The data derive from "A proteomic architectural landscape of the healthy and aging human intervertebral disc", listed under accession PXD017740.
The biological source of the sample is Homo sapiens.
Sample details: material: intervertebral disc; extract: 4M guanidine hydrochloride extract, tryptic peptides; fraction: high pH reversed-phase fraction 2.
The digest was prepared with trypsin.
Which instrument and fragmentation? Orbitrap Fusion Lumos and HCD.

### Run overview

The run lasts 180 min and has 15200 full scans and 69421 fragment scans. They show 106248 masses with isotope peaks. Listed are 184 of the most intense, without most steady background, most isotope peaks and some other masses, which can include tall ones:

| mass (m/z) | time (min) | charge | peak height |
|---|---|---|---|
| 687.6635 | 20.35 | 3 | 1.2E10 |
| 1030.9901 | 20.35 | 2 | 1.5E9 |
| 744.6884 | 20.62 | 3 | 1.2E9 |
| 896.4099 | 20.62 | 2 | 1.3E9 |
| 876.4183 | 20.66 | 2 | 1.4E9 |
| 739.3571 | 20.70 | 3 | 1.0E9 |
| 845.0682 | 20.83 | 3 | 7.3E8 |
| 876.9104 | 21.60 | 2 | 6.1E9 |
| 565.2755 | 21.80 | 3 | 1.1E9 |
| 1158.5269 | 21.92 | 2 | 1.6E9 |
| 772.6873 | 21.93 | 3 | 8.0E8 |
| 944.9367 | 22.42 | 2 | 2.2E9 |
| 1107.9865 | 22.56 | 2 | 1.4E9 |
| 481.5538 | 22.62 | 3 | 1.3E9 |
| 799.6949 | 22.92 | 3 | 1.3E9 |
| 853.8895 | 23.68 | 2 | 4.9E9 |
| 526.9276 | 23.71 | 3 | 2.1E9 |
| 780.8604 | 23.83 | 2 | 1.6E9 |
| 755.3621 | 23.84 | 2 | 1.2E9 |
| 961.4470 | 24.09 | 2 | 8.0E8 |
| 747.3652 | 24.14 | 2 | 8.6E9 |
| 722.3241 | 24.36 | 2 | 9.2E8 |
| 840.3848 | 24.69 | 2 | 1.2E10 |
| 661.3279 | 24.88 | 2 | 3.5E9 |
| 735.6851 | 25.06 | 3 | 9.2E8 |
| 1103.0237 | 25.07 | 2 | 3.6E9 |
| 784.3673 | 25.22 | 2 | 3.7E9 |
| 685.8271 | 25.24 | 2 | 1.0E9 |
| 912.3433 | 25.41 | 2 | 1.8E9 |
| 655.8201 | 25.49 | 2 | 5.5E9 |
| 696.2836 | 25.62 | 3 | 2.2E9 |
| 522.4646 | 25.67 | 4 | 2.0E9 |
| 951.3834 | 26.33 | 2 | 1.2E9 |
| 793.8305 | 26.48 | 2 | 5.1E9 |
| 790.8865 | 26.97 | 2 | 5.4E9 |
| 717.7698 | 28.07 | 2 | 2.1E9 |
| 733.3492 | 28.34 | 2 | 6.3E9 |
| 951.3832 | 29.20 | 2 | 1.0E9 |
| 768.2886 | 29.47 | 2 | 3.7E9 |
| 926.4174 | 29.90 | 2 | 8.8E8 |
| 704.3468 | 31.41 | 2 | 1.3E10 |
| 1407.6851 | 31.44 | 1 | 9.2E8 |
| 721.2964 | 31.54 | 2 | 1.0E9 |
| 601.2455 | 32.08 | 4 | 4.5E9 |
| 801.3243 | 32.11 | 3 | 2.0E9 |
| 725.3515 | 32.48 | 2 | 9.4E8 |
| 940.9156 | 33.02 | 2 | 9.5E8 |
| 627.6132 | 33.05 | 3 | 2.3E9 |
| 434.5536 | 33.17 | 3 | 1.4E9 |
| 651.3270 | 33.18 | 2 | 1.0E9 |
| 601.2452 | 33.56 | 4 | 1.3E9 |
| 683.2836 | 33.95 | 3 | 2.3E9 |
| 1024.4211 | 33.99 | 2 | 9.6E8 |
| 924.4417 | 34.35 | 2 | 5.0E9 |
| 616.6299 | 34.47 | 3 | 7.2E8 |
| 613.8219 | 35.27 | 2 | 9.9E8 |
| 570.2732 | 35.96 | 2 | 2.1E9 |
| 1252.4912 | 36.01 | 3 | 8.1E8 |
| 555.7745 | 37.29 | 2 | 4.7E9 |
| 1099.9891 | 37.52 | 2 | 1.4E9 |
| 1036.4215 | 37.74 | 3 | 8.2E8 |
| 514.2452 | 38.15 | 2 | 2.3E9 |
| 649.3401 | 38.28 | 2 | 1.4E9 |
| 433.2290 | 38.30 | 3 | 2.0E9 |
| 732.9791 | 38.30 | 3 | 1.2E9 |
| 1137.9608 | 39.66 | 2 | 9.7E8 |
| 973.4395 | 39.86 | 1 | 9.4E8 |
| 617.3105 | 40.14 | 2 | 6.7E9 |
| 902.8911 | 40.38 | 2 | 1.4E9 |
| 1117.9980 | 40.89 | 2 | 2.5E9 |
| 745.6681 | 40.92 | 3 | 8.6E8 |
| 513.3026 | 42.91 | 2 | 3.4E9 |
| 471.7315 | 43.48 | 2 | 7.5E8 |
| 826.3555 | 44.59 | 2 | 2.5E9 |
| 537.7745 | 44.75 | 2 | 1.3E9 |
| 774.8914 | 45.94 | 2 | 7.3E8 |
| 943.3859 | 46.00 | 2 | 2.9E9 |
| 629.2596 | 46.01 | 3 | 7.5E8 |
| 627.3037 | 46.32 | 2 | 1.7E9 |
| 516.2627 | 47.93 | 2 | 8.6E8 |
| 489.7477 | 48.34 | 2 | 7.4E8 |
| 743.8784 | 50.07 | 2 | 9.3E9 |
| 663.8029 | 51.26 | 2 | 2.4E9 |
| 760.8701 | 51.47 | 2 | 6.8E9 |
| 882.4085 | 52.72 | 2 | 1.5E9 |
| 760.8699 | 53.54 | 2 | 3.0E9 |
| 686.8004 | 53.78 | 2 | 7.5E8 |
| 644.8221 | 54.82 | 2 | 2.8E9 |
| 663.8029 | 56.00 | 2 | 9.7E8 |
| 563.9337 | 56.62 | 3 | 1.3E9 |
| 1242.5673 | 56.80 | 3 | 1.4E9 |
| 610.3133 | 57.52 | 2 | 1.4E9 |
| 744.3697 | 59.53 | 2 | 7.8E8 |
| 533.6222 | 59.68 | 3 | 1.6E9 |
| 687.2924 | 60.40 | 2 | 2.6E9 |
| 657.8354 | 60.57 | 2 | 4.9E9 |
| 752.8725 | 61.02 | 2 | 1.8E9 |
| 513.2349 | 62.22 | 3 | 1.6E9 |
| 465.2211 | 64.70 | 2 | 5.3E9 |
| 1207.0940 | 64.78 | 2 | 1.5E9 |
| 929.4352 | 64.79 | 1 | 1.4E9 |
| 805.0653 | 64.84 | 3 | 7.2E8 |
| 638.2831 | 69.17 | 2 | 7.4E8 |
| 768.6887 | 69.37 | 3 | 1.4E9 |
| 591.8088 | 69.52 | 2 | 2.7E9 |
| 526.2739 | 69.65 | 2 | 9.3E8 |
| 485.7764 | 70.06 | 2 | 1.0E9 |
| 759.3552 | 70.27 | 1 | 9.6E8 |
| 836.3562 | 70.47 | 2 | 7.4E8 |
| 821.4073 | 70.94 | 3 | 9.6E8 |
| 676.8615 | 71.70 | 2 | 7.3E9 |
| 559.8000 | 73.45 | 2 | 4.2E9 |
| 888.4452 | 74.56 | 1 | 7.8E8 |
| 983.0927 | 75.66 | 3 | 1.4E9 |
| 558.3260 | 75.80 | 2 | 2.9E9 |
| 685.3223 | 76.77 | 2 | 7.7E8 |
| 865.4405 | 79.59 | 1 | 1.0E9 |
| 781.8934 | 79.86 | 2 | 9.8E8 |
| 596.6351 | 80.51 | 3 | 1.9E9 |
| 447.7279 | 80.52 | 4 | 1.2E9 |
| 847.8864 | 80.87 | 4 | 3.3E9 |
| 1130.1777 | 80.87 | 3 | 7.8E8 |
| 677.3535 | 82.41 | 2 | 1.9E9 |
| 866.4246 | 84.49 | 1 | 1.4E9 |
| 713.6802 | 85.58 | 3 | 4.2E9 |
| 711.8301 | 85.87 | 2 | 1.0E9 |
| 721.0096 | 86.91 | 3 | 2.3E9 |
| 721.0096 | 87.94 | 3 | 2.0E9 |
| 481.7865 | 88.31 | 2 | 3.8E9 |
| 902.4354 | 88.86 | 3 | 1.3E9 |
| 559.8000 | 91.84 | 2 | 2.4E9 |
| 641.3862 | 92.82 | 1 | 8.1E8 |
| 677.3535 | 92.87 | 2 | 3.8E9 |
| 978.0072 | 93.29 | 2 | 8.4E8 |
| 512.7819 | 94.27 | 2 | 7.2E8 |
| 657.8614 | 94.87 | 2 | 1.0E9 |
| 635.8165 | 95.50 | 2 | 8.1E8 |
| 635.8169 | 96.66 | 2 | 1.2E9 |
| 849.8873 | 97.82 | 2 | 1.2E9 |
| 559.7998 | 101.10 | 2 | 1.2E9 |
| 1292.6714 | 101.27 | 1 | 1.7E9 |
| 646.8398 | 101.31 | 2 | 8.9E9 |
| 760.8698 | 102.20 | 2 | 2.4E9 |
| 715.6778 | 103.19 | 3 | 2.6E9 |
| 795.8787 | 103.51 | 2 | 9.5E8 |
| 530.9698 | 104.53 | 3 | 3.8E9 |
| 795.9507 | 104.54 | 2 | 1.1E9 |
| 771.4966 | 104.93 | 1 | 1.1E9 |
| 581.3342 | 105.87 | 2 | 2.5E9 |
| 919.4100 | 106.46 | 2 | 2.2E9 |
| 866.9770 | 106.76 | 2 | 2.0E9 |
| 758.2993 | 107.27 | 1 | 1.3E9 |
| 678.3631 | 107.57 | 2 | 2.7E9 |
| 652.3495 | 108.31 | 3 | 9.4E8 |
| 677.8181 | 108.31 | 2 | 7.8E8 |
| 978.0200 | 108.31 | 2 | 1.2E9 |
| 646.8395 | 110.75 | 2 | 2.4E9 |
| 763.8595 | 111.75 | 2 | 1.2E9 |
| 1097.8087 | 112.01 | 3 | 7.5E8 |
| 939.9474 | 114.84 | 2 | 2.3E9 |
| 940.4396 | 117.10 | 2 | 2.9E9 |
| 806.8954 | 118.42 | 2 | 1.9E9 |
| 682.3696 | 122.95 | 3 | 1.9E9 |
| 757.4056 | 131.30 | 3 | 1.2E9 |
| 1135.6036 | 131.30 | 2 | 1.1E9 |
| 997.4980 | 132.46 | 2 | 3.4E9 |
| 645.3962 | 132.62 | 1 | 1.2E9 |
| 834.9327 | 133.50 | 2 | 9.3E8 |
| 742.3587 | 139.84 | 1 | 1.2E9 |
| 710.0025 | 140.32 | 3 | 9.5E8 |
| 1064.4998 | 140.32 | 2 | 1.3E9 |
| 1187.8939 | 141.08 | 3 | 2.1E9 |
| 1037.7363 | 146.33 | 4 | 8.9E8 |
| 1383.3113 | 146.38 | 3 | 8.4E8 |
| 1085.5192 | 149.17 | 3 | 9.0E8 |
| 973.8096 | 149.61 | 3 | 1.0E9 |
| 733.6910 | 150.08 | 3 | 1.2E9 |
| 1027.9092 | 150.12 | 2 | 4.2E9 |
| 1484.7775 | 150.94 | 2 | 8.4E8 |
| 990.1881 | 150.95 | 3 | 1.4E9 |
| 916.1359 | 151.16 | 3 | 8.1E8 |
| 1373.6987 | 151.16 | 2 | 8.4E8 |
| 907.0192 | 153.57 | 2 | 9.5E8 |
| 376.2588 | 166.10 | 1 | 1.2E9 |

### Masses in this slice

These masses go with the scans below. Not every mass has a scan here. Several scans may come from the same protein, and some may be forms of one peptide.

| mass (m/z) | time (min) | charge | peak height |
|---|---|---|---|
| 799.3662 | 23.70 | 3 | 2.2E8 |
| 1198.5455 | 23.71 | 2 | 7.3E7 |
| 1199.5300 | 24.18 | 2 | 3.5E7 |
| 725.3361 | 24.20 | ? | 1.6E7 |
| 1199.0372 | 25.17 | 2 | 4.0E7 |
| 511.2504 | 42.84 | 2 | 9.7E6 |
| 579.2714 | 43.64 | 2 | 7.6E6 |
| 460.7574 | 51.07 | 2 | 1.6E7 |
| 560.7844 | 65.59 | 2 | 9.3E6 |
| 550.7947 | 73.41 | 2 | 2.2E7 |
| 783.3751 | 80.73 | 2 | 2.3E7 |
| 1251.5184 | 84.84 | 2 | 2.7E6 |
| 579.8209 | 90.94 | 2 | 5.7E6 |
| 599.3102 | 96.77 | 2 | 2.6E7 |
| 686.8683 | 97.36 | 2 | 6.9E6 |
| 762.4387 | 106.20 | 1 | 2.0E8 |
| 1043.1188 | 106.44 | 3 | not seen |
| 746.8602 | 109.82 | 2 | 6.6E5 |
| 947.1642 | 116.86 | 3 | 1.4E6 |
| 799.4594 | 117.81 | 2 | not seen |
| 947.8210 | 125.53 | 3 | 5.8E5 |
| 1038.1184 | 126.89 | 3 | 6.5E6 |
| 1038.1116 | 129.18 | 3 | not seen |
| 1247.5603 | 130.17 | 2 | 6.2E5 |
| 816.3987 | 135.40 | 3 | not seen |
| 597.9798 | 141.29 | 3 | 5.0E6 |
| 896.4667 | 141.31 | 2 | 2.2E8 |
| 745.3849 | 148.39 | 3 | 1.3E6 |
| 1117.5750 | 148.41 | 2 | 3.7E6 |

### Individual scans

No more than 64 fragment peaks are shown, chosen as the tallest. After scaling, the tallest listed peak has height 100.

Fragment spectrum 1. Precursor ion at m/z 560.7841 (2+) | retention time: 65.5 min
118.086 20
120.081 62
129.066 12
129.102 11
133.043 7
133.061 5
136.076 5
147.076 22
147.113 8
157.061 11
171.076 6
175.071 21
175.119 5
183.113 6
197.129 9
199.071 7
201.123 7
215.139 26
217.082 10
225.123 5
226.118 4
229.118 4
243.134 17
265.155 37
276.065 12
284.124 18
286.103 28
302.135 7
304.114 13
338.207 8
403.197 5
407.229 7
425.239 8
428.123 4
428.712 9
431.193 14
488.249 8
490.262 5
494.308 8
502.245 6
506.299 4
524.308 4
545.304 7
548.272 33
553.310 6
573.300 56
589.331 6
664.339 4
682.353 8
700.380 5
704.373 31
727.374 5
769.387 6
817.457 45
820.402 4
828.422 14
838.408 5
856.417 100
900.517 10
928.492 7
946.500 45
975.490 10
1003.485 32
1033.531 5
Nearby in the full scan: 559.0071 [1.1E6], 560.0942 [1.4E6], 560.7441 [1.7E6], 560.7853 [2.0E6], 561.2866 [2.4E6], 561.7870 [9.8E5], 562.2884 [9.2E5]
Annotation: 118.086 is y1 +V | 265.155 is y2 +F | 548.272 is y5 +PGE | 704.373 is y6 +R | 817.457 is y7 +L | 946.500 is y8 +E | 1033.531 is y9 +S | 175.071 is b2 +SS | 304.114 is b3 +E | 573.300 is b5 +LR | 727.374 is b7 +PG | 856.417 is b8 +E | 428.712 is b8++ | 1003.485 is b9 +F | 502.245 is b9++ | 928.492 is y8-H2O | 157.061 is b2-H2O | 286.103 is b3-H2O | 838.408 is b8-H2O | 147.076 is a2 | 545.304 is a5 | 828.422 is a8 | 975.490 is a9 | 199.071 is int SE-H2O | 215.139 is int EL-CO | 217.082 is int SE | 225.123 is int EL-H2O | 243.134 is int EL | 284.124 is int PGE | 431.193 is int PGEF | 120.081 is immonium F
Candidate sequences:
1) SSELRPGEFV [0.99]

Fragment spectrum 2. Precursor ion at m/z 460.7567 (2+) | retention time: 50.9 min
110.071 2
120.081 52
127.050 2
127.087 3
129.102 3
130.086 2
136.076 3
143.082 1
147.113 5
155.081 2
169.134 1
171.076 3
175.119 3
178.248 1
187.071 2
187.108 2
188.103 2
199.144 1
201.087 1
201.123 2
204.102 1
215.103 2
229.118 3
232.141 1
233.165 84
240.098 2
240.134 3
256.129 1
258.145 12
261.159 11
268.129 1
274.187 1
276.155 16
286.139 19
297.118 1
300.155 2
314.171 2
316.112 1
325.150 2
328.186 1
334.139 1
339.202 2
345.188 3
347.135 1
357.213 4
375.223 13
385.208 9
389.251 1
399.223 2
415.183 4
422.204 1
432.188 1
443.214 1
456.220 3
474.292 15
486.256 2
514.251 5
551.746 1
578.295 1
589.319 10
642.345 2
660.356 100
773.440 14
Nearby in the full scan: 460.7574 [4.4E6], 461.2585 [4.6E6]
Annotation: 147.113 is y1 +K | 276.155 is y2 +E | 375.223 is y3 +V | 474.292 is y4 +V | 589.319 is y5 +D | 660.356 is y6 +A | 773.440 is y7 +I | 261.159 is b2 +FI | 129.102 is y1-H2O | 130.086 is y1-NH3 | 258.145 is y2-H2O | 357.213 is y3-H2O | 642.345 is y6-H2O | 233.165 is a2 | 187.071 is int AD | 187.108 is int DV-CO | 199.144 is int VV | 201.123 is int VE-CO | 215.103 is int DV | 229.118 is int VE | 286.139 is int ADV | 300.155 is int IAD | 314.171 is int DVV | 328.186 is int VVE | 385.208 is int ADVV | 399.223 is int IADV | 443.214 is int DVVE | 120.081 is immonium F
Candidate sequences:
1) FIADVVEK [0.99]

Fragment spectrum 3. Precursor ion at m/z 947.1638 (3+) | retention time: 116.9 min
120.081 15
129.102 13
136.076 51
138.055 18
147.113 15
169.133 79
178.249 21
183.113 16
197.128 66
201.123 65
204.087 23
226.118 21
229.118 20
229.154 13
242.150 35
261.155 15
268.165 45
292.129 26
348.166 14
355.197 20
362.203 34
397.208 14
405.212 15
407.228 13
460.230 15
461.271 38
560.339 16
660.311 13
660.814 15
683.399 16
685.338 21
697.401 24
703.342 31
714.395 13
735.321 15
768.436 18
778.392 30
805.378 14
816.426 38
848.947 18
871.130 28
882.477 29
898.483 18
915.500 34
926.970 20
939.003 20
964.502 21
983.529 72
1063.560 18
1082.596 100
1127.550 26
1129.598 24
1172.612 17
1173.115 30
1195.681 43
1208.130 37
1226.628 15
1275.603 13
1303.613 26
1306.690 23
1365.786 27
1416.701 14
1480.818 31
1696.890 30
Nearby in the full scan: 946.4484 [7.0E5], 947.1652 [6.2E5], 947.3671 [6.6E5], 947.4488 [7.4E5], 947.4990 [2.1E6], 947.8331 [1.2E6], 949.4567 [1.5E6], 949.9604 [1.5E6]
Annotation: 147.113 is y1 +K | 261.155 is y2 +N | 362.203 is y3 +T | 461.271 is y4 +V | 560.339 is y5 +V | 697.401 is y6 +H | 768.436 is y7 +A | 882.477 is y8 +N | 983.529 is y9 +T | 1082.596 is y10 +V | 1195.681 is y11 +I | 1365.786 is y13 +GL | 683.399 is y13++ | 1480.818 is y14 +D | 1696.890 is y16 +SE | 848.947 is y16++ | 898.483 is y17++ +V | 1172.612 is y23++ | 1208.130 is y24++ +A | 871.130 is y26+++ +PV | 229.118 is b2 +EV | 129.102 is y1-H2O | 407.228 is b4-H2O | 201.123 is a2 | 169.133 is int VP-CO | 197.128 is int VP | 268.165 is int PVA | 292.129 is int SGF | 355.197 is int PVAS | 405.212 is int SGFI | 120.081 is immonium F | 1173.115 is y23++ isotope
Candidate sequences:
1) EVPVASGSGFIVSEDGLIVTNAHVVTNK [0.99]

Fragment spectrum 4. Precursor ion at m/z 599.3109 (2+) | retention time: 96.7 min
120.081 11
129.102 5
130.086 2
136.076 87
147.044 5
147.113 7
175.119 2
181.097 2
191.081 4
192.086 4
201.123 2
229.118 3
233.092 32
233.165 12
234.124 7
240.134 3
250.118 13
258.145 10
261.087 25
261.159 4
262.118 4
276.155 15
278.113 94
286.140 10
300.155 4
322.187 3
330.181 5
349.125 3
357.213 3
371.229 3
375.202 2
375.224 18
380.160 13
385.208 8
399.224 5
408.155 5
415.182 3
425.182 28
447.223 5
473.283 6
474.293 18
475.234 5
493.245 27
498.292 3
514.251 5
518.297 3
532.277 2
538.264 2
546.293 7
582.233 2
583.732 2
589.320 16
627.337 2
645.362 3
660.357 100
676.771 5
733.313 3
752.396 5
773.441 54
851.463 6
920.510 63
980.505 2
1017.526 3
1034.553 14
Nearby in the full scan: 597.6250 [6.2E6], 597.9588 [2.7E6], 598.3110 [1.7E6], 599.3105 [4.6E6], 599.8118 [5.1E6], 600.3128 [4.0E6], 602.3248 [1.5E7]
Against scan 2, the neutral mass is about 277.11 Da heavier. Shared peaks include scan 2's y1, y2, y3, y4, y5, y6 and y7. Moved by the same mass: that scan's b2 to 538.264 (b4 here).
Annotation: 147.113 is y1 +K | 276.155 is y2 +E | 375.224 is y3 +V | 474.293 is y4 +V | 589.320 is y5 +D | 660.357 is y6 +A | 773.441 is y7 +I | 920.510 is y8 +F | 1034.553 is y9 +N | 278.113 is b2 +YN | 425.182 is b3 +F | 538.264 is b4 +I | 129.102 is y1-H2O | 130.086 is y1-NH3 | 258.145 is y2-H2O | 357.213 is y3-H2O | 1017.526 is y9-NH3 | 261.087 is b2-NH3 | 408.155 is b3-NH3 | 250.118 is a2 | 201.123 is int VE-CO | 229.118 is int VE | 233.165 is int FI-CO | 234.124 is int NF-CO | 261.159 is int FI | 262.118 is int NF | 286.140 is int ADV | 300.155 is int IAD | 375.202 is int NFI | 385.208 is int ADVV | 399.224 is int IADV | 447.223 is int FIAD | 120.081 is immonium F | 136.076 is immonium Y
Candidate sequences:
1) YNFIADVVEK [0.99]

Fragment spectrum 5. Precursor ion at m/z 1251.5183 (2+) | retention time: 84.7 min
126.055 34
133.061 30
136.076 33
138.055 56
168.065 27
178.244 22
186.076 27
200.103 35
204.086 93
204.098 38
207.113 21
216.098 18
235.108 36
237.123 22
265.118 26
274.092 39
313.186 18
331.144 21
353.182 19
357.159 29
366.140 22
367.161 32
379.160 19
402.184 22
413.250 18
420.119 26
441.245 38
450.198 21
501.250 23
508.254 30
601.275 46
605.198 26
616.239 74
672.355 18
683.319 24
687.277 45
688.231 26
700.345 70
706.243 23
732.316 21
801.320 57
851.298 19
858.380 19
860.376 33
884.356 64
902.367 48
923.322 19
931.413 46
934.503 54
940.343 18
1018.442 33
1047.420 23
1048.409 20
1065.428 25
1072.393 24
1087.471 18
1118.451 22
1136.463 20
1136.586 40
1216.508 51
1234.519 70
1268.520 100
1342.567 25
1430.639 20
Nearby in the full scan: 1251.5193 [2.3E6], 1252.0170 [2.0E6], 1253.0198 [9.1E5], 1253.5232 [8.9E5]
Annotation: 133.061 is y1 +N | 204.098 is y2 +A | 367.161 is y3 +Y | 1072.393 is y10 | 1268.520 is y12 +PV | 200.103 is b2 +AQ | 441.245 is b5 +AGL | 601.275 is b6 +C(cam) | 700.345 is b7 +V | 860.376 is b8 +C(cam) | 931.413 is b9 +A | 1018.442 is b10 +S | 1234.519 is b12 +SE | 1430.639 is b14 +PV | 450.198 is y4-H2O | 683.319 is b7-NH3 | 1087.471 is b11-H2O | 1216.508 is b12-H2O | 413.250 is a5 | 331.144 is int GLC(cam) | 357.159 is int PVC(cam) | 379.160 is int NTY | 402.184 is int AGLC(cam) | 420.119 is int C(cam)GSD | 616.239 is int PVC(cam)GSD | 136.076 is immonium Y
Candidate sequences:
1) AQAGLC(cam)VC(cam)ASSEPVC(cam)GSDANTYAN [0.99]

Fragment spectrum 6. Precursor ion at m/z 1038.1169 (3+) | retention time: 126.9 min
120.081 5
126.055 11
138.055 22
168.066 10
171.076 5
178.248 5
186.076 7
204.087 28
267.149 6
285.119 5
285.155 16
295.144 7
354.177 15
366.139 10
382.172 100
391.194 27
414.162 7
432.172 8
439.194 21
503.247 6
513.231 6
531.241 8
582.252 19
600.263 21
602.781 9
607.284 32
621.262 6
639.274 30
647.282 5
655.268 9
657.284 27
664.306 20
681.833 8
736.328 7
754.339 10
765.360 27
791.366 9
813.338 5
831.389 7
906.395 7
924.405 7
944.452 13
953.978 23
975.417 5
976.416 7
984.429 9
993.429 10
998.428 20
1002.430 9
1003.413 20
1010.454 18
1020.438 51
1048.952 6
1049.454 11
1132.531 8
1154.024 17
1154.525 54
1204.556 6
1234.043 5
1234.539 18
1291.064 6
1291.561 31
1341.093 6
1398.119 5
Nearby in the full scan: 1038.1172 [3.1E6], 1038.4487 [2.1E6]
Annotation: 391.194 is y3 +SRE | 791.366 is y6 +RED | 906.395 is y7 +D | 1204.556 is y10 +VQA | 602.781 is y10++ | 765.360 is y13++ +PLD | 984.429 is y16++ +C(cam)FM | 1048.952 is y17++ +E | 1154.024 is y19++ +PI | 1234.043 is y20++ +C(cam) | 1291.561 is y21++ +N(deam) | 1341.093 is y22++ +V | 1398.119 is y23++ +N | 432.172 is b4 | 531.241 is b5 +V | 975.417 is y16-H2O++ | 414.162 is b4-H2O | 513.231 is b5-H2O | 998.428 is b9-H2O | 503.247 is a5 | 647.282 is int PIEC(cam)F | 120.081 is immonium F | 1049.454 is y17++ isotope
Candidate sequences:
1) TN(deam)TNVN(deam)C(cam)PIEC(cam)FMPLDVQADREDSRE [0.45]
2) TN(deam)TNVNC(cam)PIEC(cam)FMPLDVQADREDSRE at M+1 [0.25]
3) TNTN(deam)VN(deam)C(cam)PIEC(cam)FMPLDVQADREDSRE [0.15]

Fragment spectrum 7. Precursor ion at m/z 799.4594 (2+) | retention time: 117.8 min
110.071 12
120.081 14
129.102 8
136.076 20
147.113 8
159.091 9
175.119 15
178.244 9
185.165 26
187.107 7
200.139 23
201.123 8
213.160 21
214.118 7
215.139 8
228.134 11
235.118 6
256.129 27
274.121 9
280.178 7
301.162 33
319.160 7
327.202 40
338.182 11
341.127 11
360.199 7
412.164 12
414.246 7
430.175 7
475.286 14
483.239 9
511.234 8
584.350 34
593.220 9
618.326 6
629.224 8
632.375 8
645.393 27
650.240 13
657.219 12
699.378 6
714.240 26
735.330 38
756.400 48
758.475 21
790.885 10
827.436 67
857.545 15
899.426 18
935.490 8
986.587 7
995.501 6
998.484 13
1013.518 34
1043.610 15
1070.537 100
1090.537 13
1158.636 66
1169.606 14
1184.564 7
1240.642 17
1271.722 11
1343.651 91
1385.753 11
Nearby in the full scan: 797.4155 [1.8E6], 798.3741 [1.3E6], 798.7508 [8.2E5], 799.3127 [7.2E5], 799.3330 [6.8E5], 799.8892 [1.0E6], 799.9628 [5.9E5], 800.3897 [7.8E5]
Annotation: 147.113 is y1 +K | 475.286 is y4 +NTL | 645.393 is y6 +GI | 758.475 is y7 +I | 857.545 is y8 +V | 986.587 is y9 +E | 1043.610 is y10 +G | 1158.636 is y11 +D | 1271.722 is y12 +L | 1385.753 is y13 +N | 213.160 is b2 +LV | 327.202 is b3 +N | 129.102 is y1-H2O | 185.165 is a2
Candidate sequences:
1) LVNLDGEVIGINTLK [0.99]

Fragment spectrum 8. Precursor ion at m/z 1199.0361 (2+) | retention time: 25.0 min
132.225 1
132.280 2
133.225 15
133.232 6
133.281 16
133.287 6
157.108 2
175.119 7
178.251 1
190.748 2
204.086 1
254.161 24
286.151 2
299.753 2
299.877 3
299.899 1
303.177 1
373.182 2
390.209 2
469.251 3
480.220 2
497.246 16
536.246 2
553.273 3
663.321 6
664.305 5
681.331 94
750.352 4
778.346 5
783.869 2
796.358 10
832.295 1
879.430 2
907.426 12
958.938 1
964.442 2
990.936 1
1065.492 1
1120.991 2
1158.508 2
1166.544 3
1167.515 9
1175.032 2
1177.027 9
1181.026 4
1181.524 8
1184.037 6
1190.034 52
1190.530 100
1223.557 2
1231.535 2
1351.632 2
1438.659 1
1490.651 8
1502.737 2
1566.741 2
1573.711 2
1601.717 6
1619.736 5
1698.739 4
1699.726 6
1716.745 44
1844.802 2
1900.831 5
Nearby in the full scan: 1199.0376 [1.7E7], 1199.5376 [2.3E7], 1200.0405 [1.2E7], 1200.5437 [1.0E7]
Annotation: 175.119 is y1 +R | 303.177 is y2 +Q | 390.209 is y3 +S | 553.273 is y4 +Y | 796.358 is y6 +N(deam)Q | 1231.535 is y10 | 1490.651 is y13 +GTT | 1900.831 is y17 | 1120.991 is y21++ | 254.161 is b2 +RP | 497.246 is b5 +GGE | 681.331 is b7 +PS | 907.426 is b9 +PE | 964.442 is b10 +G | 1065.492 is b11 +T | 1166.544 is b12 +T | 1223.557 is b13 +G | 1351.632 is b14 +Q | 1438.659 is b15 +S | 1601.717 is b16 +Y | 1716.745 is b17 +N(deam) | 1844.802 is b18 +Q | 157.108 is y1-H2O | 286.151 is y2-NH3 | 373.182 is y3-NH3 | 536.246 is y4-NH3 | 778.346 is y6-H2O | 480.220 is b5-NH3 | 663.321 is b7-H2O | 664.305 is b7-NH3 | 1698.739 is b17-H2O | 1699.726 is b17-NH3 | 469.251 is a5 | 879.430 is a9 | 1190.034 is precursor-H2O++ | 1190.530 is precursor-NH3++
Candidate sequences:
1) RPGGEPSPEGTTGQSYN(deam)QYSQR [0.80]
2) RPGGEPSPEGTTGQSYNQ(deam)YSQR [0.15]
The fragments leave the site open.

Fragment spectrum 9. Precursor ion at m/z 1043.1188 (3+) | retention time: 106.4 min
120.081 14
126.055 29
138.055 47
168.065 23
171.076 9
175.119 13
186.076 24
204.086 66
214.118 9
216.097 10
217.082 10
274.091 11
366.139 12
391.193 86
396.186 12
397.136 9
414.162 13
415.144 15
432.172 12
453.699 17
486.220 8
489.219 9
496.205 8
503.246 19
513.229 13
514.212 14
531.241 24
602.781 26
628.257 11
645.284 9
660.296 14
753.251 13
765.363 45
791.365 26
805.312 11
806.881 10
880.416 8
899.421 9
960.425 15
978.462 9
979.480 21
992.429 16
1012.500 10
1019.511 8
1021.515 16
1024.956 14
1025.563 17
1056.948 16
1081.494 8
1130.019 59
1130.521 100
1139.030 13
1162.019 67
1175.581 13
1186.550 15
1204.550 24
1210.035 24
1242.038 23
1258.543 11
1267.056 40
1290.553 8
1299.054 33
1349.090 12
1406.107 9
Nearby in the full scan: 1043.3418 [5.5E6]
Annotation: 391.193 is y3 +SRE | 791.365 is y6 +RED | 396.186 is y6++ | 453.699 is y7++ +D | 489.219 is y8++ +A | 1204.550 is y10 +VQ | 602.781 is y10++ | 660.296 is y11++ +D | 765.363 is y13++ +PL | 992.429 is y16++ +C(cam)FM(ox) | 1056.948 is y17++ +E | 1162.019 is y19++ +PI | 1242.038 is y20++ +C(cam) | 1299.054 is y21++ +N | 1406.107 is y23++ +N(deam)V | 216.097 is b2 +TN | 432.172 is b4 +TN(deam) | 531.241 is b5 +V | 645.284 is b6 +N | 805.312 is b7 +C(cam) | 1186.550 is y10-H2O | 960.425 is y16-CH4SO++ | 1024.956 is y17-CH4SO++ | 1130.019 is y19-CH4SO++ | 1210.035 is y20-CH4SO++ | 1267.056 is y21-CH4SO++ | 1290.553 is y21-NH3++ | 414.162 is b4-H2O | 415.144 is b4-NH3 | 513.229 is b5-H2O | 514.212 is b5-NH3 | 628.257 is b6-NH3 | 503.246 is a5 | 214.118 is int VN | 217.082 is int TN(deam) | 120.081 is immonium F | 1130.521 is y19-CH4SO++ isotope
Candidate sequences:
1) TNTN(deam)VNC(cam)PIEC(cam)FM(ox)PLDVQADREDSRE [0.60]
2) TN(deam)TNVNC(cam)PIEC(cam)FM(ox)PLDVQADREDSRE [0.40]
The fragments leave the site open.

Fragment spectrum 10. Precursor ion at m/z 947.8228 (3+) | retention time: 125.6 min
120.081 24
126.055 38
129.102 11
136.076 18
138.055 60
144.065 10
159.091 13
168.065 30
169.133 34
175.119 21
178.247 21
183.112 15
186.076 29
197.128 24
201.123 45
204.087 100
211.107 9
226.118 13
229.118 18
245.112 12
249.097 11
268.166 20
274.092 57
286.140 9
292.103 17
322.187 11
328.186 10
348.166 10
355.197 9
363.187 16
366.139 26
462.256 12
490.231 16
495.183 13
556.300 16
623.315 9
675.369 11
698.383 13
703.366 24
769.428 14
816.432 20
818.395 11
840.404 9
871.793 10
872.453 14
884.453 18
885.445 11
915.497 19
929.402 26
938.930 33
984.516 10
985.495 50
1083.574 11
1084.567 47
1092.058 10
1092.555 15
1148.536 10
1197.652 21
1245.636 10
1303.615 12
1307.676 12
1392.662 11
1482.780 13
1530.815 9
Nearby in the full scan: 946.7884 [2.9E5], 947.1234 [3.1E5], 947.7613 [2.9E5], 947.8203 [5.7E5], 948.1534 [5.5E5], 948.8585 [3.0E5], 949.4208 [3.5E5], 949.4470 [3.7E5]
Against scan 3, the neutral mass is about 1.98 Da heavier. The peaks in common include scan 3's b2. Moved by the same mass: scan 3's y8 to 884.453, y9 to 985.495, y10 to 1084.567, y11 to 1197.652, y14 to 1482.780.
Annotation: 363.187 is y3 +TN(deam)K | 462.256 is y4 +V | 698.383 is y6 +HV | 769.428 is y7 +A | 884.453 is y8 +N(deam) | 985.495 is y9 +T | 1084.567 is y10 +V | 1197.652 is y11 +I | 1482.780 is y14 +DGL | 229.118 is b2 +EV | 129.102 is y1-H2O | 245.112 is y2-NH3 | 675.369 is y13-H2O++ | 1092.555 is y21-H2O++ | 211.107 is b2-H2O | 201.123 is a2 | 268.166 is int PVA | 286.140 is int DGL | 355.197 is int PVAS | 120.081 is immonium F
Candidate sequences:
1) EVPVASGSGFIVSEDGLIVTN(deam)AHVVTN(deam)K [0.90]

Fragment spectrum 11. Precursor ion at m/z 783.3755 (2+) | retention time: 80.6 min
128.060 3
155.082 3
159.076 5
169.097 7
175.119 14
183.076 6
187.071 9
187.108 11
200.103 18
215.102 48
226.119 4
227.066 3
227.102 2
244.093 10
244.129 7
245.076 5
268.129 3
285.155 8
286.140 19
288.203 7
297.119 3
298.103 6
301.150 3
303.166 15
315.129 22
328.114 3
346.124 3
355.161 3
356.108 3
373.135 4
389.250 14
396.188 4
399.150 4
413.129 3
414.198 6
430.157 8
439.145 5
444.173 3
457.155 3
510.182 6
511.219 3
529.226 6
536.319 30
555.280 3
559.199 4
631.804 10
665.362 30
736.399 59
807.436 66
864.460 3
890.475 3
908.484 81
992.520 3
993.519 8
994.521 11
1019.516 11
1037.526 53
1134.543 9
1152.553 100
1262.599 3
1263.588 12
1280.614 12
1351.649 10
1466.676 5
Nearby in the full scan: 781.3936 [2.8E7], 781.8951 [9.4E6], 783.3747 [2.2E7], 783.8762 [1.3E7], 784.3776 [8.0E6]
Annotation: 175.119 is y1 +R | 288.203 is y2 +L | 389.250 is y3 +T | 536.319 is y4 +F | 665.362 is y5 +E | 736.399 is y6 +A | 807.436 is y7 +A | 908.484 is y8 +T | 1037.526 is y9 +E | 1152.553 is y10 +D | 1280.614 is y11 +Q | 1351.649 is y12 +A | 1466.676 is y13 +D | 215.102 is b2 +VD | 286.140 is b3 +A | 414.198 is b4 +Q | 529.226 is b5 +D | 890.475 is y8-H2O | 1019.516 is y9-H2O | 1134.543 is y10-H2O | 1262.599 is y11-H2O | 1263.588 is y11-NH3 | 631.804 is y11-H2O++ | 268.129 is b3-H2O | 396.188 is b4-H2O | 511.219 is b5-H2O | 187.108 is a2 | 159.076 is int DA-CO | 187.071 is int DA | 200.103 is int AQ | 226.119 is int TAA-H2O | 227.066 is int DE-H2O | 244.093 is int QD | 244.129 is int TAA | 245.076 is int DE | 315.129 is int DAQ | 328.114 is int DET-H2O | 346.124 is int DET | 373.135 is int QDE | 430.157 is int DAQD | 444.173 is int AQDE
Candidate sequences:
1) VDAQDETAAEFTLR [0.99]

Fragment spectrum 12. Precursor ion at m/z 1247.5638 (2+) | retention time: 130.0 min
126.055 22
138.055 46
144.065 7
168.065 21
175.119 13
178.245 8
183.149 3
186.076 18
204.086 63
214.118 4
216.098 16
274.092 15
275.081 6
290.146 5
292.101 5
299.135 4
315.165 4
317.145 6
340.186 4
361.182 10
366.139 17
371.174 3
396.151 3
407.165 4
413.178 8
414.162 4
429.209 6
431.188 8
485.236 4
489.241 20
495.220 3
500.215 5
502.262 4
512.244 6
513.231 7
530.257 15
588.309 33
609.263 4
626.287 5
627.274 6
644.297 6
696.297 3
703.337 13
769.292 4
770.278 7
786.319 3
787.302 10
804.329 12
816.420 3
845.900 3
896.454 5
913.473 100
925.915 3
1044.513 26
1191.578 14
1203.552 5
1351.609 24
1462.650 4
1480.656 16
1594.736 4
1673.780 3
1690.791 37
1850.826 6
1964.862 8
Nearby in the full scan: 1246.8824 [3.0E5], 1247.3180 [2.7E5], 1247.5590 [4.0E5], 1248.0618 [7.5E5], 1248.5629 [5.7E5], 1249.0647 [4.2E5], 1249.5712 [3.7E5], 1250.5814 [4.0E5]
Annotation: 175.119 is y1 +R | 290.146 is y2 +D | 361.182 is y3 +A | 489.241 is y4 +Q | 588.309 is y5 +V | 703.337 is y6 +D | 816.420 is y7 +L | 913.473 is y8 +P | 1044.513 is y9 +M | 1191.578 is y10 +F | 1351.609 is y11 +C(cam) | 1480.656 is y12 +E | 1690.791 is y14 +PI | 845.900 is y14++ | 1850.826 is y15 +C(cam) | 925.915 is y15++ | 1964.862 is y16 +N | 216.098 is b2 +TN | 317.145 is b3 +T | 431.188 is b4 +N | 530.257 is b5 +V | 644.297 is b6 +N | 804.329 is b7 +C(cam) | 896.454 is y8-NH3 | 1462.650 is y12-H2O | 299.135 is b3-H2O | 413.178 is b4-H2O | 414.162 is b4-NH3 | 512.244 is b5-H2O | 513.231 is b5-NH3 | 626.287 is b6-H2O | 627.274 is b6-NH3 | 786.319 is b7-H2O | 787.302 is b7-NH3 | 502.262 is a5 | 214.118 is int NV | 275.081 is int NC(cam) | 315.165 is int TNV | 340.186 is int PIE | 371.174 is int C(cam)PI | 429.209 is int NTNV | 500.215 is int C(cam)PIE
Candidate sequences:
1) TNTNVNC(cam)PIEC(cam)FMPLDVQADR [0.99]

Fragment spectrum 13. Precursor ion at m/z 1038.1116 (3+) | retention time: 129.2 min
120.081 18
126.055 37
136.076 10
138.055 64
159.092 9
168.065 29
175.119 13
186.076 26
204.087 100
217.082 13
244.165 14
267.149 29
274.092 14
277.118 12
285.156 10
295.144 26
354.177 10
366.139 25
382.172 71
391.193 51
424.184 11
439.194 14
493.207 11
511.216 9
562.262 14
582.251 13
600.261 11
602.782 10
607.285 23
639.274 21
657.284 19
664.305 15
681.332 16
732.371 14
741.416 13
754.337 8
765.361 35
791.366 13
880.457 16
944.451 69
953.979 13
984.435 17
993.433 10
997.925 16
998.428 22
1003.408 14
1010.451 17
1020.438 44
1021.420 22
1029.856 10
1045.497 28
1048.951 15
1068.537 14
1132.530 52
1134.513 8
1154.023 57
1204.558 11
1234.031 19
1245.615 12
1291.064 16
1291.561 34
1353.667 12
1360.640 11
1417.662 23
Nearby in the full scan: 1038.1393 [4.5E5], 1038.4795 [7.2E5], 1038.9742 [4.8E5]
Annotation: 391.193 is y3 +SRE | 791.366 is y6 +RED | 1204.558 is y10 | 602.782 is y10++ | 765.361 is y13++ +PLD | 984.435 is y16++ +C(cam)FM | 1048.951 is y17++ +E | 1154.023 is y19++ +PI | 1234.031 is y20++ +C(cam) | 1291.064 is y21++ +N | 217.082 is b2 +TN(deam) | 998.428 is b9-H2O | 120.081 is immonium F | 1291.561 is y21++ isotope
Candidate sequences:
1) TN(deam)TN(deam)VNC(cam)PIEC(cam)FMPLDVQADREDSRE [0.55]
2) TN(deam)TNVN(deam)C(cam)PIEC(cam)FMPLDVQADREDSRE [0.35]
The fragments leave the site open.

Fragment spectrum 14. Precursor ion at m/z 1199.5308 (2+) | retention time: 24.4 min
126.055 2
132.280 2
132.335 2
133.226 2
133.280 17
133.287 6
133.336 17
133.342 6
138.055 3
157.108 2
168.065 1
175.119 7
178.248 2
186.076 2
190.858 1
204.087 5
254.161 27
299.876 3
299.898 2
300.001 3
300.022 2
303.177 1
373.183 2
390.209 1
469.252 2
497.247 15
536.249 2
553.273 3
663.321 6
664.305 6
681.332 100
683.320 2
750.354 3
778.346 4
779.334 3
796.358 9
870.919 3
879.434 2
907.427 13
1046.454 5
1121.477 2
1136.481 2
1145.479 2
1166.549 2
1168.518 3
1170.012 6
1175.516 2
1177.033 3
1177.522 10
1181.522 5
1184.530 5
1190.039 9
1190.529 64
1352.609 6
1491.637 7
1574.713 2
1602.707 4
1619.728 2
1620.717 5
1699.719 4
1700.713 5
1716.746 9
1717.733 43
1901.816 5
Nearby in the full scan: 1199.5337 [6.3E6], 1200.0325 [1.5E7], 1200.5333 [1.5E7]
Annotation: 175.119 is y1 +R | 303.177 is y2 +Q | 390.209 is y3 +S | 553.273 is y4 +Y | 796.358 is y6 +NQ(deam) | 1046.454 is y8 +SY | 1491.637 is y13 | 1717.733 is y15 +PE | 1901.816 is y17 +PS | 1121.477 is y21++ | 254.161 is b2 +RP | 497.247 is b5 +GGE | 681.332 is b7 +PS | 907.427 is b9 +PE | 1166.549 is b12 +GTT | 1352.609 is b14 +GQ(deam) | 1602.707 is b16 +SY | 1716.746 is b17 +N | 157.108 is y1-H2O | 373.183 is y3-NH3 | 536.249 is y4-NH3 | 778.346 is y6-H2O | 779.334 is y6-NH3 | 1700.713 is y15-NH3 | 663.321 is b7-H2O | 664.305 is b7-NH3 | 1699.719 is b17-NH3 | 469.252 is a5 | 879.434 is a9 | 1574.713 is a16 | 1190.529 is precursor-H2O++
Candidate sequences:
1) RPGGEPSPEGTTGQ(deam)SYNQ(deam)YSQR [0.75]
2) RPGGEPSPEGTTGQ(deam)SYN(deam)QYSQR [0.25]
The fragments leave the site open.

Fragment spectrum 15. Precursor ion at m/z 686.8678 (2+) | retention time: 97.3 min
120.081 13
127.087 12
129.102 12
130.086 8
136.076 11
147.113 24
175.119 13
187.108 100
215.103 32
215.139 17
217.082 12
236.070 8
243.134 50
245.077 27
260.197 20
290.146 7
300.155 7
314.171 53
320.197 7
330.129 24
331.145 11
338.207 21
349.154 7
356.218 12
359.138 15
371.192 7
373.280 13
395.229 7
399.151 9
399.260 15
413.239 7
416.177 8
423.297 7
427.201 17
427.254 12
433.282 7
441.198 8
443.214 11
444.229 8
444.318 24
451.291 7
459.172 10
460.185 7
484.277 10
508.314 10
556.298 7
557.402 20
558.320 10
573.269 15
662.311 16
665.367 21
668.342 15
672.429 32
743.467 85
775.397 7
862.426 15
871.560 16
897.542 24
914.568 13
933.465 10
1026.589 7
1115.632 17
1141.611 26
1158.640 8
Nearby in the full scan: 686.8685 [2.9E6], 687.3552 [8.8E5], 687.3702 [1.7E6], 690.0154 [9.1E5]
Annotation: 147.113 is y1 +K | 260.197 is y2 +I | 373.280 is y3 +L | 444.318 is y4 +A | 557.402 is y5 +I | 672.429 is y6 +D | 743.467 is y7 +A | 914.568 is y8 +K(carb) | 1158.640 is y10 +DE | 215.103 is b2 +DV | 330.129 is b3 +D | 459.172 is b4 +E | 129.102 is y1-H2O | 130.086 is y1-NH3 | 897.542 is y8-NH3 | 1026.589 is y9-NH3 | 1141.611 is y10-NH3 | 187.108 is a2 | 217.082 is int DE-CO | 245.077 is int DE | 300.155 is int ADI | 371.192 is int ADIA | 413.239 is int DIAL | 416.177 is int DEK(carb)
Candidate sequences:
1) DVDEK(carb)ADIALIK [0.90]

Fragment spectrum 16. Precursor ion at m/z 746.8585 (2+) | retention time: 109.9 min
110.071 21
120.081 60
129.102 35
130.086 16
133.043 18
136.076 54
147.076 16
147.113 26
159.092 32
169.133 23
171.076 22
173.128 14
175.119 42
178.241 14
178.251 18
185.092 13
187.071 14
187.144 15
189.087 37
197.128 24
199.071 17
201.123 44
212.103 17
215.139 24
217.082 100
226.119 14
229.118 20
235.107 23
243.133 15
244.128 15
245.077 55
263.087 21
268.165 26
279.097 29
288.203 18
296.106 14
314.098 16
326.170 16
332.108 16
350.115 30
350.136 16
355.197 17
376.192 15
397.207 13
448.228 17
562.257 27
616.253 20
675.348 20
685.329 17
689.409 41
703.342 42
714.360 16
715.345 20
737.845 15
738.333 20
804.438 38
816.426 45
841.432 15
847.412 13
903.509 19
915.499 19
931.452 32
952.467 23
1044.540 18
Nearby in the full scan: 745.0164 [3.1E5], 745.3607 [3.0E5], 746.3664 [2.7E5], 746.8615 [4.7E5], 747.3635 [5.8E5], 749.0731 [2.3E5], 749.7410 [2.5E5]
Annotation: 263.087 is y2 +ED | 350.115 is y3 +S | 229.118 is b2 +EV | 326.170 is b3 +P | 931.452 is b10 | 1044.540 is b11 +I | 245.077 is y2-H2O | 332.108 is y3-H2O | 201.123 is a2 | 737.845 is precursor-H2O++ | 268.165 is int PVA | 355.197 is int PVAS | 120.081 is immonium F
Candidate sequences:
1) EVPVASGSGFIVSED [0.55]

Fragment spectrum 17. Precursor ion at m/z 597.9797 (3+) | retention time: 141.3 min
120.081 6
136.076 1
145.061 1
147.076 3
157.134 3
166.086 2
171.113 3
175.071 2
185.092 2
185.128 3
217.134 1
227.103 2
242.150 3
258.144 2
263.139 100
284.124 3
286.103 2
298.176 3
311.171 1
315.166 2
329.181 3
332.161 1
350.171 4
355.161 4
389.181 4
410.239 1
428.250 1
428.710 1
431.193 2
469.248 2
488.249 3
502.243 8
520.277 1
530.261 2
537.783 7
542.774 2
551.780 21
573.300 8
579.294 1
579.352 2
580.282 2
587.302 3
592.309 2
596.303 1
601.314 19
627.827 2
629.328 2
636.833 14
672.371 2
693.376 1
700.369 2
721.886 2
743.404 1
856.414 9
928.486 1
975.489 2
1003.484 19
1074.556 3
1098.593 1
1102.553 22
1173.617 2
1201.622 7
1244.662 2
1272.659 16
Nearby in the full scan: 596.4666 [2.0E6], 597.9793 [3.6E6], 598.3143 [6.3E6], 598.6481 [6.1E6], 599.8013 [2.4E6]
Compared with scan 1, this peptide measures about 671.36 Da heavier. The peaks in common include that scan's b2, b5, b8, b8++, b9 and b9++.
Annotation: 166.086 is y1 +F | 263.139 is y2 +P | 350.171 is y3 +S | 520.277 is y5 +IG | 175.071 is b2 +SS | 573.300 is b5 +ELR | 856.414 is b8 +PGE | 428.710 is b8++ | 1003.484 is b9 +F | 502.243 is b9++ | 1102.553 is b10 +V | 551.780 is b10++ | 1201.622 is b11 +V | 601.314 is b11++ | 1272.659 is b12 +A | 636.833 is b12++ | 693.376 is b13++ +I | 721.886 is b14++ +G | 332.161 is y3-H2O | 389.181 is y4-H2O | 672.371 is y7-H2O | 286.103 is b3-H2O | 542.774 is b10-H2O++ | 627.827 is b12-H2O++ | 147.076 is a2 | 975.489 is a9 | 1074.556 is a10 | 1244.662 is a12 | 592.309 is precursor-NH3+++ | 145.061 is int GS | 157.134 is int AI-CO | 171.113 is int VA | 185.092 is int SP | 185.128 is int AI | 242.150 is int AIG | 258.144 is int IGS | 284.124 is int PGE | 329.181 is int AIGS | 431.193 is int PGEF | 530.261 is int PGEFV | 629.328 is int PGEFVV | 120.081 is immonium F
Candidate sequences:
1) SSELRPGEFVVAIGSPF [0.99]

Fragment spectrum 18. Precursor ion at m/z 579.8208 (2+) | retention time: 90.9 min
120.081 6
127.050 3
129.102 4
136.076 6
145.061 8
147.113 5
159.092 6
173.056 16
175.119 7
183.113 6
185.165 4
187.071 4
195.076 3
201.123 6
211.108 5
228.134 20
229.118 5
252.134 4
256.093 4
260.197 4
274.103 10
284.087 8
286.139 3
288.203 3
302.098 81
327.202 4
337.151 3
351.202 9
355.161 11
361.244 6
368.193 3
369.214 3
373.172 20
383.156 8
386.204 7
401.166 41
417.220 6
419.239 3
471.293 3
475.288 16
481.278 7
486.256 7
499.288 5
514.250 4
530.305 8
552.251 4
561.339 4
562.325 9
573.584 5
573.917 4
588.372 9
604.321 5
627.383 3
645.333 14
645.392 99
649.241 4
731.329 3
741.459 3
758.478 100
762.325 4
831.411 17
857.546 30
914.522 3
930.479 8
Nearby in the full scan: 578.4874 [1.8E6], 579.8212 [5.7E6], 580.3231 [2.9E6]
Compared with scan 7, this peptide measures about 439.28 Da lighter. The peaks in common include scan 7's y1, y4, y6, y7 and y8.
Annotation: 147.113 is y1 +K | 260.197 is y2 +L | 361.244 is y3 +T | 475.288 is y4 +N | 588.372 is y5 +I | 645.392 is y6 +G | 758.478 is y7 +I | 857.546 is y8 +V | 173.056 is b2 +DG | 302.098 is b3 +E | 401.166 is b4 +V | 514.250 is b5 +I | 129.102 is y1-H2O | 627.383 is y6-H2O | 284.087 is b3-H2O | 383.156 is b4-H2O | 145.061 is a2 | 274.103 is a3 | 373.172 is a4 | 486.256 is a5 | 187.071 is int GE | 201.123 is int EV-CO | 211.108 is int EV-H2O | 228.134 is int IN | 229.118 is int EV | 286.139 is int GEV | 386.204 is int GINT
Candidate sequences:
1) DGEVIGINTLK [0.99]

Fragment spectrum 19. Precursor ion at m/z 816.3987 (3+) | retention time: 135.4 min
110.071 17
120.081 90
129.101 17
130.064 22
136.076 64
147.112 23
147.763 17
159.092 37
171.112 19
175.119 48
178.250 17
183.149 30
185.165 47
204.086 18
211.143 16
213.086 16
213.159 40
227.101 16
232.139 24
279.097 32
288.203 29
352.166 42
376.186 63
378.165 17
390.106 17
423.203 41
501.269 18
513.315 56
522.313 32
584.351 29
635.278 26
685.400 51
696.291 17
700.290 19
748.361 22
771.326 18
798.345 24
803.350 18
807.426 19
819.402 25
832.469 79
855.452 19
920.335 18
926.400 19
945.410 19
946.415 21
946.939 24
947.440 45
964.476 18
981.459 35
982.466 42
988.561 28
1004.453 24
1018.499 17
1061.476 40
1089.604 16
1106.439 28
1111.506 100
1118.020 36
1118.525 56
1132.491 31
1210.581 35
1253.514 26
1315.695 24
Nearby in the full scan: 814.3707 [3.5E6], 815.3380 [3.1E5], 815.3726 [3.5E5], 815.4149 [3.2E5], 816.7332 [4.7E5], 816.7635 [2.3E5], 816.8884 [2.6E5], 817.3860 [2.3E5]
Annotation: 175.119 is y1 +R | 232.139 is y2 +G | 513.315 is y5 +PLA | 584.351 is y6 +A | 685.400 is y7 +T | 832.469 is y8 +F | 988.561 is y10 +GV | 1089.604 is y11 +T | 1315.695 is y13 +PE | 946.939 is y18++ | 1004.453 is y19++ +D | 1061.476 is y20++ +N | 1118.020 is y21++ +L | 213.159 is b2 +VL | 1132.491 is b10 | 185.165 is a2 | 120.081 is immonium F | 136.076 is immonium Y | 947.440 is y18++ isotope | 1118.525 is y21++ isotope
Candidate sequences:
1) VLLNDGGYYDPETGVFTAPLAGR plus a sodium ion in place of a proton (+21.982 Da), site not determined [0.90]

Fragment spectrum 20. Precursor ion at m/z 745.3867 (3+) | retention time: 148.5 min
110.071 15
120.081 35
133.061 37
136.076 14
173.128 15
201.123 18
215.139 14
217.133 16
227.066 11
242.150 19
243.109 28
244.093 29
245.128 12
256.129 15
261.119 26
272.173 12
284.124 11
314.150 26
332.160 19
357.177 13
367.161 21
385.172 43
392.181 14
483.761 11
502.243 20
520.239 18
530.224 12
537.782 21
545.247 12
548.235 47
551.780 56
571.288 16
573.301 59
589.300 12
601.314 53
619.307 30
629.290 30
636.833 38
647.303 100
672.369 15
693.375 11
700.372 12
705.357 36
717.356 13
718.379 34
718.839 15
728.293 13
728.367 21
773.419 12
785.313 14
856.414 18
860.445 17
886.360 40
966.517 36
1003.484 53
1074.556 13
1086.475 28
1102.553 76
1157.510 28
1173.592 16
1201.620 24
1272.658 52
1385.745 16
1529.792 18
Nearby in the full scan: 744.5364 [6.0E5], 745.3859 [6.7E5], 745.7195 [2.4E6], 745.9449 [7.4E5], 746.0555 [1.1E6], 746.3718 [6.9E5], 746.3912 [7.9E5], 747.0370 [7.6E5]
Relative to scan 17, the neutral mass is about 442.22 Da heavier. Shared peaks include scan 17's b9++, b10, b10++, b11, b11++, b12, b12++ and b13++. Shifted by that mass: scan 17's y2 to 705.357 (y6 here).
Annotation: 133.061 is y1 +N | 261.119 is y2 +Q | 705.357 is y6 | 573.301 is b5 | 856.414 is b8 +PGE | 1003.484 is b9 +F | 502.243 is b9++ | 1102.553 is b10 +V | 551.780 is b10++ | 1201.620 is b11 +V | 601.314 is b11++ | 1272.658 is b12 +A | 636.833 is b12++ | 1385.745 is b13 +I | 693.375 is b13++ | 1529.792 is b15 +GS | 243.109 is y2-H2O | 244.093 is y2-NH3 | 357.177 is y3-NH3 | 1074.556 is a10 | 173.128 is int SL-CO | 201.123 is int SL | 217.133 is int PF-CO | 242.150 is int LQ | 245.128 is int PF | 284.124 is int PGE | 314.150 is int SPF-H2O | 332.160 is int SPF | 120.081 is immonium F
Candidate sequences:
1) SSELRPGEFVVAIGSPFSLQN [0.99]

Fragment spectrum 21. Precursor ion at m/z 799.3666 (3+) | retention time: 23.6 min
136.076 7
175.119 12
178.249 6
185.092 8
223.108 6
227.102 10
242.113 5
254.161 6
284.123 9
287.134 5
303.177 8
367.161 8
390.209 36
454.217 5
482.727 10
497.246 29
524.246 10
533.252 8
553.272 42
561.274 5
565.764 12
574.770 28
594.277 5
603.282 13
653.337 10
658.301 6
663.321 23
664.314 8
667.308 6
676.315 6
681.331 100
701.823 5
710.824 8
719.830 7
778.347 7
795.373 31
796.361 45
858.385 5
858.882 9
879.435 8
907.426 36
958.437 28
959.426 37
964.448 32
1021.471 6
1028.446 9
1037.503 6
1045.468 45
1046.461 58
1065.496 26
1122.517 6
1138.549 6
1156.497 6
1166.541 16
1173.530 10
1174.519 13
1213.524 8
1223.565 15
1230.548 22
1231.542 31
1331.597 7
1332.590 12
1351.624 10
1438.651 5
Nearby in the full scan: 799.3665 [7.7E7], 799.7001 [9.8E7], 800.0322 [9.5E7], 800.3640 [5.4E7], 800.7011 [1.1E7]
Annotation: 175.119 is y1 +R | 303.177 is y2 +Q | 390.209 is y3 +S | 553.272 is y4 +Y | 795.373 is y6 +NQ | 958.437 is y7 +Y | 1045.468 is y8 +S | 1173.530 is y9 +Q | 1230.548 is y10 +G | 1331.597 is y11 +T | 254.161 is b2 +RP | 497.246 is b5 +GGE | 681.331 is b7 +PS | 907.426 is b9 +PE | 454.217 is b9++ | 964.448 is b10 +G | 482.727 is b10++ | 1065.496 is b11 +T | 533.252 is b11++ | 1166.541 is b12 +T | 1223.565 is b13 +G | 1351.624 is b14 +Q | 676.315 is b14++ | 1438.651 is b15 +S | 719.830 is b15++ | 858.385 is b17++ +YN | 778.347 is y6-NH3 | 1028.446 is y8-NH3 | 1156.497 is y9-NH3 | 1213.524 is y10-NH3 | 663.321 is b7-H2O | 524.246 is b11-H2O++ | 574.770 is b12-H2O++ | 603.282 is b13-H2O++ | 667.308 is b14-H2O++ | 710.824 is b15-H2O++ | 653.337 is a7 | 879.435 is a9 | 1037.503 is a11 | 1138.549 is a12 | 185.092 is int PS | 227.102 is int EP | 284.123 is int GEP | 287.134 is int TGQ | 136.076 is immonium Y | 858.882 is b17++ isotope | 1231.542 is y10 isotope | 1332.590 is y11 isotope
Candidate sequences:
1) RPGGEPSPEGTTGQSYNQYSQR [0.99]

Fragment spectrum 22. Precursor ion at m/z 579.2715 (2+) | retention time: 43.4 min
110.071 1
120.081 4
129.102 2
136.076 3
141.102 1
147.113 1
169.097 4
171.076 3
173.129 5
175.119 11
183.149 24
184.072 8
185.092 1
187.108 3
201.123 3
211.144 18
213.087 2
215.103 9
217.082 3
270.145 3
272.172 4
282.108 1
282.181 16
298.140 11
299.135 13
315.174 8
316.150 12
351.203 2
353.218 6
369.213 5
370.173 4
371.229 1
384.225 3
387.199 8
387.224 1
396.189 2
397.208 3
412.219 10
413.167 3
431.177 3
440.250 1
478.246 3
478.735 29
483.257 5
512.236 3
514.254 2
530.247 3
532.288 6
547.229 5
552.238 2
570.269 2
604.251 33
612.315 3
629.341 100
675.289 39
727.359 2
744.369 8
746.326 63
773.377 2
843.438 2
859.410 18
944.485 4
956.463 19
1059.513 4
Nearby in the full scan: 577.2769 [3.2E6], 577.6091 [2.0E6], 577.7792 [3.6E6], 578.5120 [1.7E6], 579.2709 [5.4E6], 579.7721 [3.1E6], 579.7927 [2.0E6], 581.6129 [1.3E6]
Annotation: 175.119 is y1 +R | 387.199 is y3 +PD | 547.229 is y4 +C(cam) | 604.251 is y5 +G | 675.289 is y6 +A | 746.326 is y7 +A | 859.410 is y8 +L | 956.463 is y9 +P | 478.735 is y9++ | 514.254 is y10++ +A | 299.135 is b3 +(carb)-SAP | 412.219 is b4 +L | 483.257 is b5 +A | 370.173 is y3-NH3 | 184.072 is b2-H2O | 384.225 is a4 | 570.269 is precursor-H2O++ | 141.102 is int AP-CO | 169.097 is int AP | 183.149 is int PL-CO | 185.092 is int PD-CO | 211.144 is int PL | 213.087 is int PD | 282.181 is int APL | 353.218 is int APLA
Candidate sequences:
1) (carb)-SAPLAAGC(cam)PDR [0.90]

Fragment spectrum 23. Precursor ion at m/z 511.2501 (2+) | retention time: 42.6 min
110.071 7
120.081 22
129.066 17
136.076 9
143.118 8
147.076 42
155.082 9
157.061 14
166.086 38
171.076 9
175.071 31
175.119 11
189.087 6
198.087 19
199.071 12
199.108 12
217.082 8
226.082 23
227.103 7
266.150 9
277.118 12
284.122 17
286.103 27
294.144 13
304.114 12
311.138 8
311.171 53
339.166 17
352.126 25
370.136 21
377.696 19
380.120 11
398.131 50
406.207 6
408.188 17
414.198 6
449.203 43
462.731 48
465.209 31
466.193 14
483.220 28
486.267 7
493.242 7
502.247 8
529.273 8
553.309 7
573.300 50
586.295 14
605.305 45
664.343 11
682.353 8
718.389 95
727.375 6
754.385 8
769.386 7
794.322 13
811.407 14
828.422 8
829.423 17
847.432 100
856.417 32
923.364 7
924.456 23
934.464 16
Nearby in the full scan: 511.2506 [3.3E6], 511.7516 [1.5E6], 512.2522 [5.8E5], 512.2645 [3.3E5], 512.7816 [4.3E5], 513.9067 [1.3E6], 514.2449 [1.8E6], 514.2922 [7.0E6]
Against scan 1, this peptide measures about 99.07 Da lighter. The peaks in common include that scan's b2, b3, b5, b7 and b8. Moved by the same mass: that scan's y2 to 166.086 (y1 here), y5 to 449.203 (y4 here), y6 to 605.305 (y5 here), y7 to 718.389 (y6 here), y8 to 847.432 (y7 here).
Annotation: 166.086 is y1 +F | 449.203 is y4 +PGE | 605.305 is y5 +R | 718.389 is y6 +L | 847.432 is y7 +E | 934.464 is y8 +S | 175.071 is b2 +SS | 304.114 is b3 +E | 573.300 is b5 +LR | 727.375 is b7 +PG | 856.417 is b8 +E | 277.118 is y2-H2O | 829.423 is y7-H2O | 157.061 is b2-H2O | 286.103 is b3-H2O | 147.076 is a2 | 828.422 is a8 | 502.247 is precursor-H2O++ | 155.082 is int PG | 189.087 is int SE-CO | 199.071 is int SE-H2O | 217.082 is int SE | 284.122 is int PGE | 486.267 is int SELR | 120.081 is immonium F
Candidate sequences:
1) SSELRPGEF [0.99]

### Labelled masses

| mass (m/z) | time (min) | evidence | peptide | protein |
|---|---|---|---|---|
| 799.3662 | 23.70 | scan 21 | RPGGEPSPEGTTGQSYNQYSQR | FN1 |
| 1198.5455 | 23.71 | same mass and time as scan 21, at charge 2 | RPGGEPSPEGTTGQSYNQYSQR | FN1 |
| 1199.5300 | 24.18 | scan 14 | RPGGEPSPEGTTGQ(deam)SYNQ(deam)YSQR (site uncertain) | FN1 |
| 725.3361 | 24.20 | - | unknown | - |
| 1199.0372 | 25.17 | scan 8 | RPGGEPSPEGTTGQSYN(deam)QYSQR (site uncertain) | FN1 |
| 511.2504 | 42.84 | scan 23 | SSELRPGEF | HTRA1 |
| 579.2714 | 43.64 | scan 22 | (carb)-SAPLAAGC(cam)PDR | HTRA1 |
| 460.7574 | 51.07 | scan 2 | FIADVVEK | HTRA1 (or a close relative) |
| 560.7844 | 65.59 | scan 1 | SSELRPGEFV | HTRA1 |
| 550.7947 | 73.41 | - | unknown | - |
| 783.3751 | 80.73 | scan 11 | VDAQDETAAEFTLR | EMILIN1 |
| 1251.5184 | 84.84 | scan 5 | AQAGLC(cam)VC(cam)ASSEPVC(cam)GSDANTYAN | HTRA1 |
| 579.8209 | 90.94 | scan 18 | DGEVIGINTLK | HTRA1 (or a close relative) |
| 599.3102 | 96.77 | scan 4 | YNFIADVVEK | HTRA1 (or a close relative) |
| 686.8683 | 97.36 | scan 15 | DVDEK(carb)ADIALIK | HTRA1 |
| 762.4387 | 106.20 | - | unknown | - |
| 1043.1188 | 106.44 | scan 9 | TNTN(deam)VNC(cam)PIEC(cam)FM(ox)PLDVQADREDSRE (site uncertain) | FN1 |
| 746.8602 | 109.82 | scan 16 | EVPVASGSGFIVSED (uncertain) | HTRA1, if the peptide is right |
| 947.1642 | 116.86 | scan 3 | EVPVASGSGFIVSEDGLIVTNAHVVTNK | HTRA1 |
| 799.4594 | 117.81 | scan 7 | LVNLDGEVIGINTLK | HTRA1 (or a close relative) |
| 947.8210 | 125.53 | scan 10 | EVPVASGSGFIVSEDGLIVTN(deam)AHVVTN(deam)K | HTRA1 |
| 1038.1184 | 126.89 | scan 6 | TN(deam)TNVN(deam)C(cam)PIEC(cam)FMPLDVQADREDSRE (modification uncertain) | FN1 |
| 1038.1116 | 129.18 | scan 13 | TN(deam)TN(deam)VNC(cam)PIEC(cam)FMPLDVQADREDSRE (site uncertain) | FN1 |
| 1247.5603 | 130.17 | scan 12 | TNTNVNC(cam)PIEC(cam)FMPLDVQADR | FN1 |
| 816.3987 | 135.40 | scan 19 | VLLNDGGYYDPETGVFTAPLAGR with a sodium ion in place of a proton (+21.982 Da); the site is not settled | EMILIN1 |
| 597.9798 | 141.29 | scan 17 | SSELRPGEFVVAIGSPF | HTRA1 |
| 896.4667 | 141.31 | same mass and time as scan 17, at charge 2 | SSELRPGEFVVAIGSPF | HTRA1 |
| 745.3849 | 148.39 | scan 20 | SSELRPGEFVVAIGSPFSLQN | HTRA1 |
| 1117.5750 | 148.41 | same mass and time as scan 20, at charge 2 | SSELRPGEFVVAIGSPFSLQN | HTRA1 |

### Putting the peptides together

- Scans 1, 2, 3, 4, 5, 7, 10, 15, 17, 18, 20, 22 and 23: 12 peptides of Serine protease HTRA1 (HTRA1, Q92743). These scans cover residues 30-40, 105-128, 169-178, 198-225, 244-255, 270-290 and 332-346 of its 480 residues. 4 of the peptides could also come from a close relative. Scan 16 may belong here too.
- Scans 6, 8, 9, 12, 13, 14 and 21: 3 peptides of Fibronectin (FN1, P02751). These scans cover residues 2426-2447 and 2452-2477 of its 2477 residues.
- Scans 11 and 19: 2 peptides of EMILIN-1 (EMILIN1, Q9Y6C2). These scans cover residues 546-559 and 892-914 of its 1016 residues.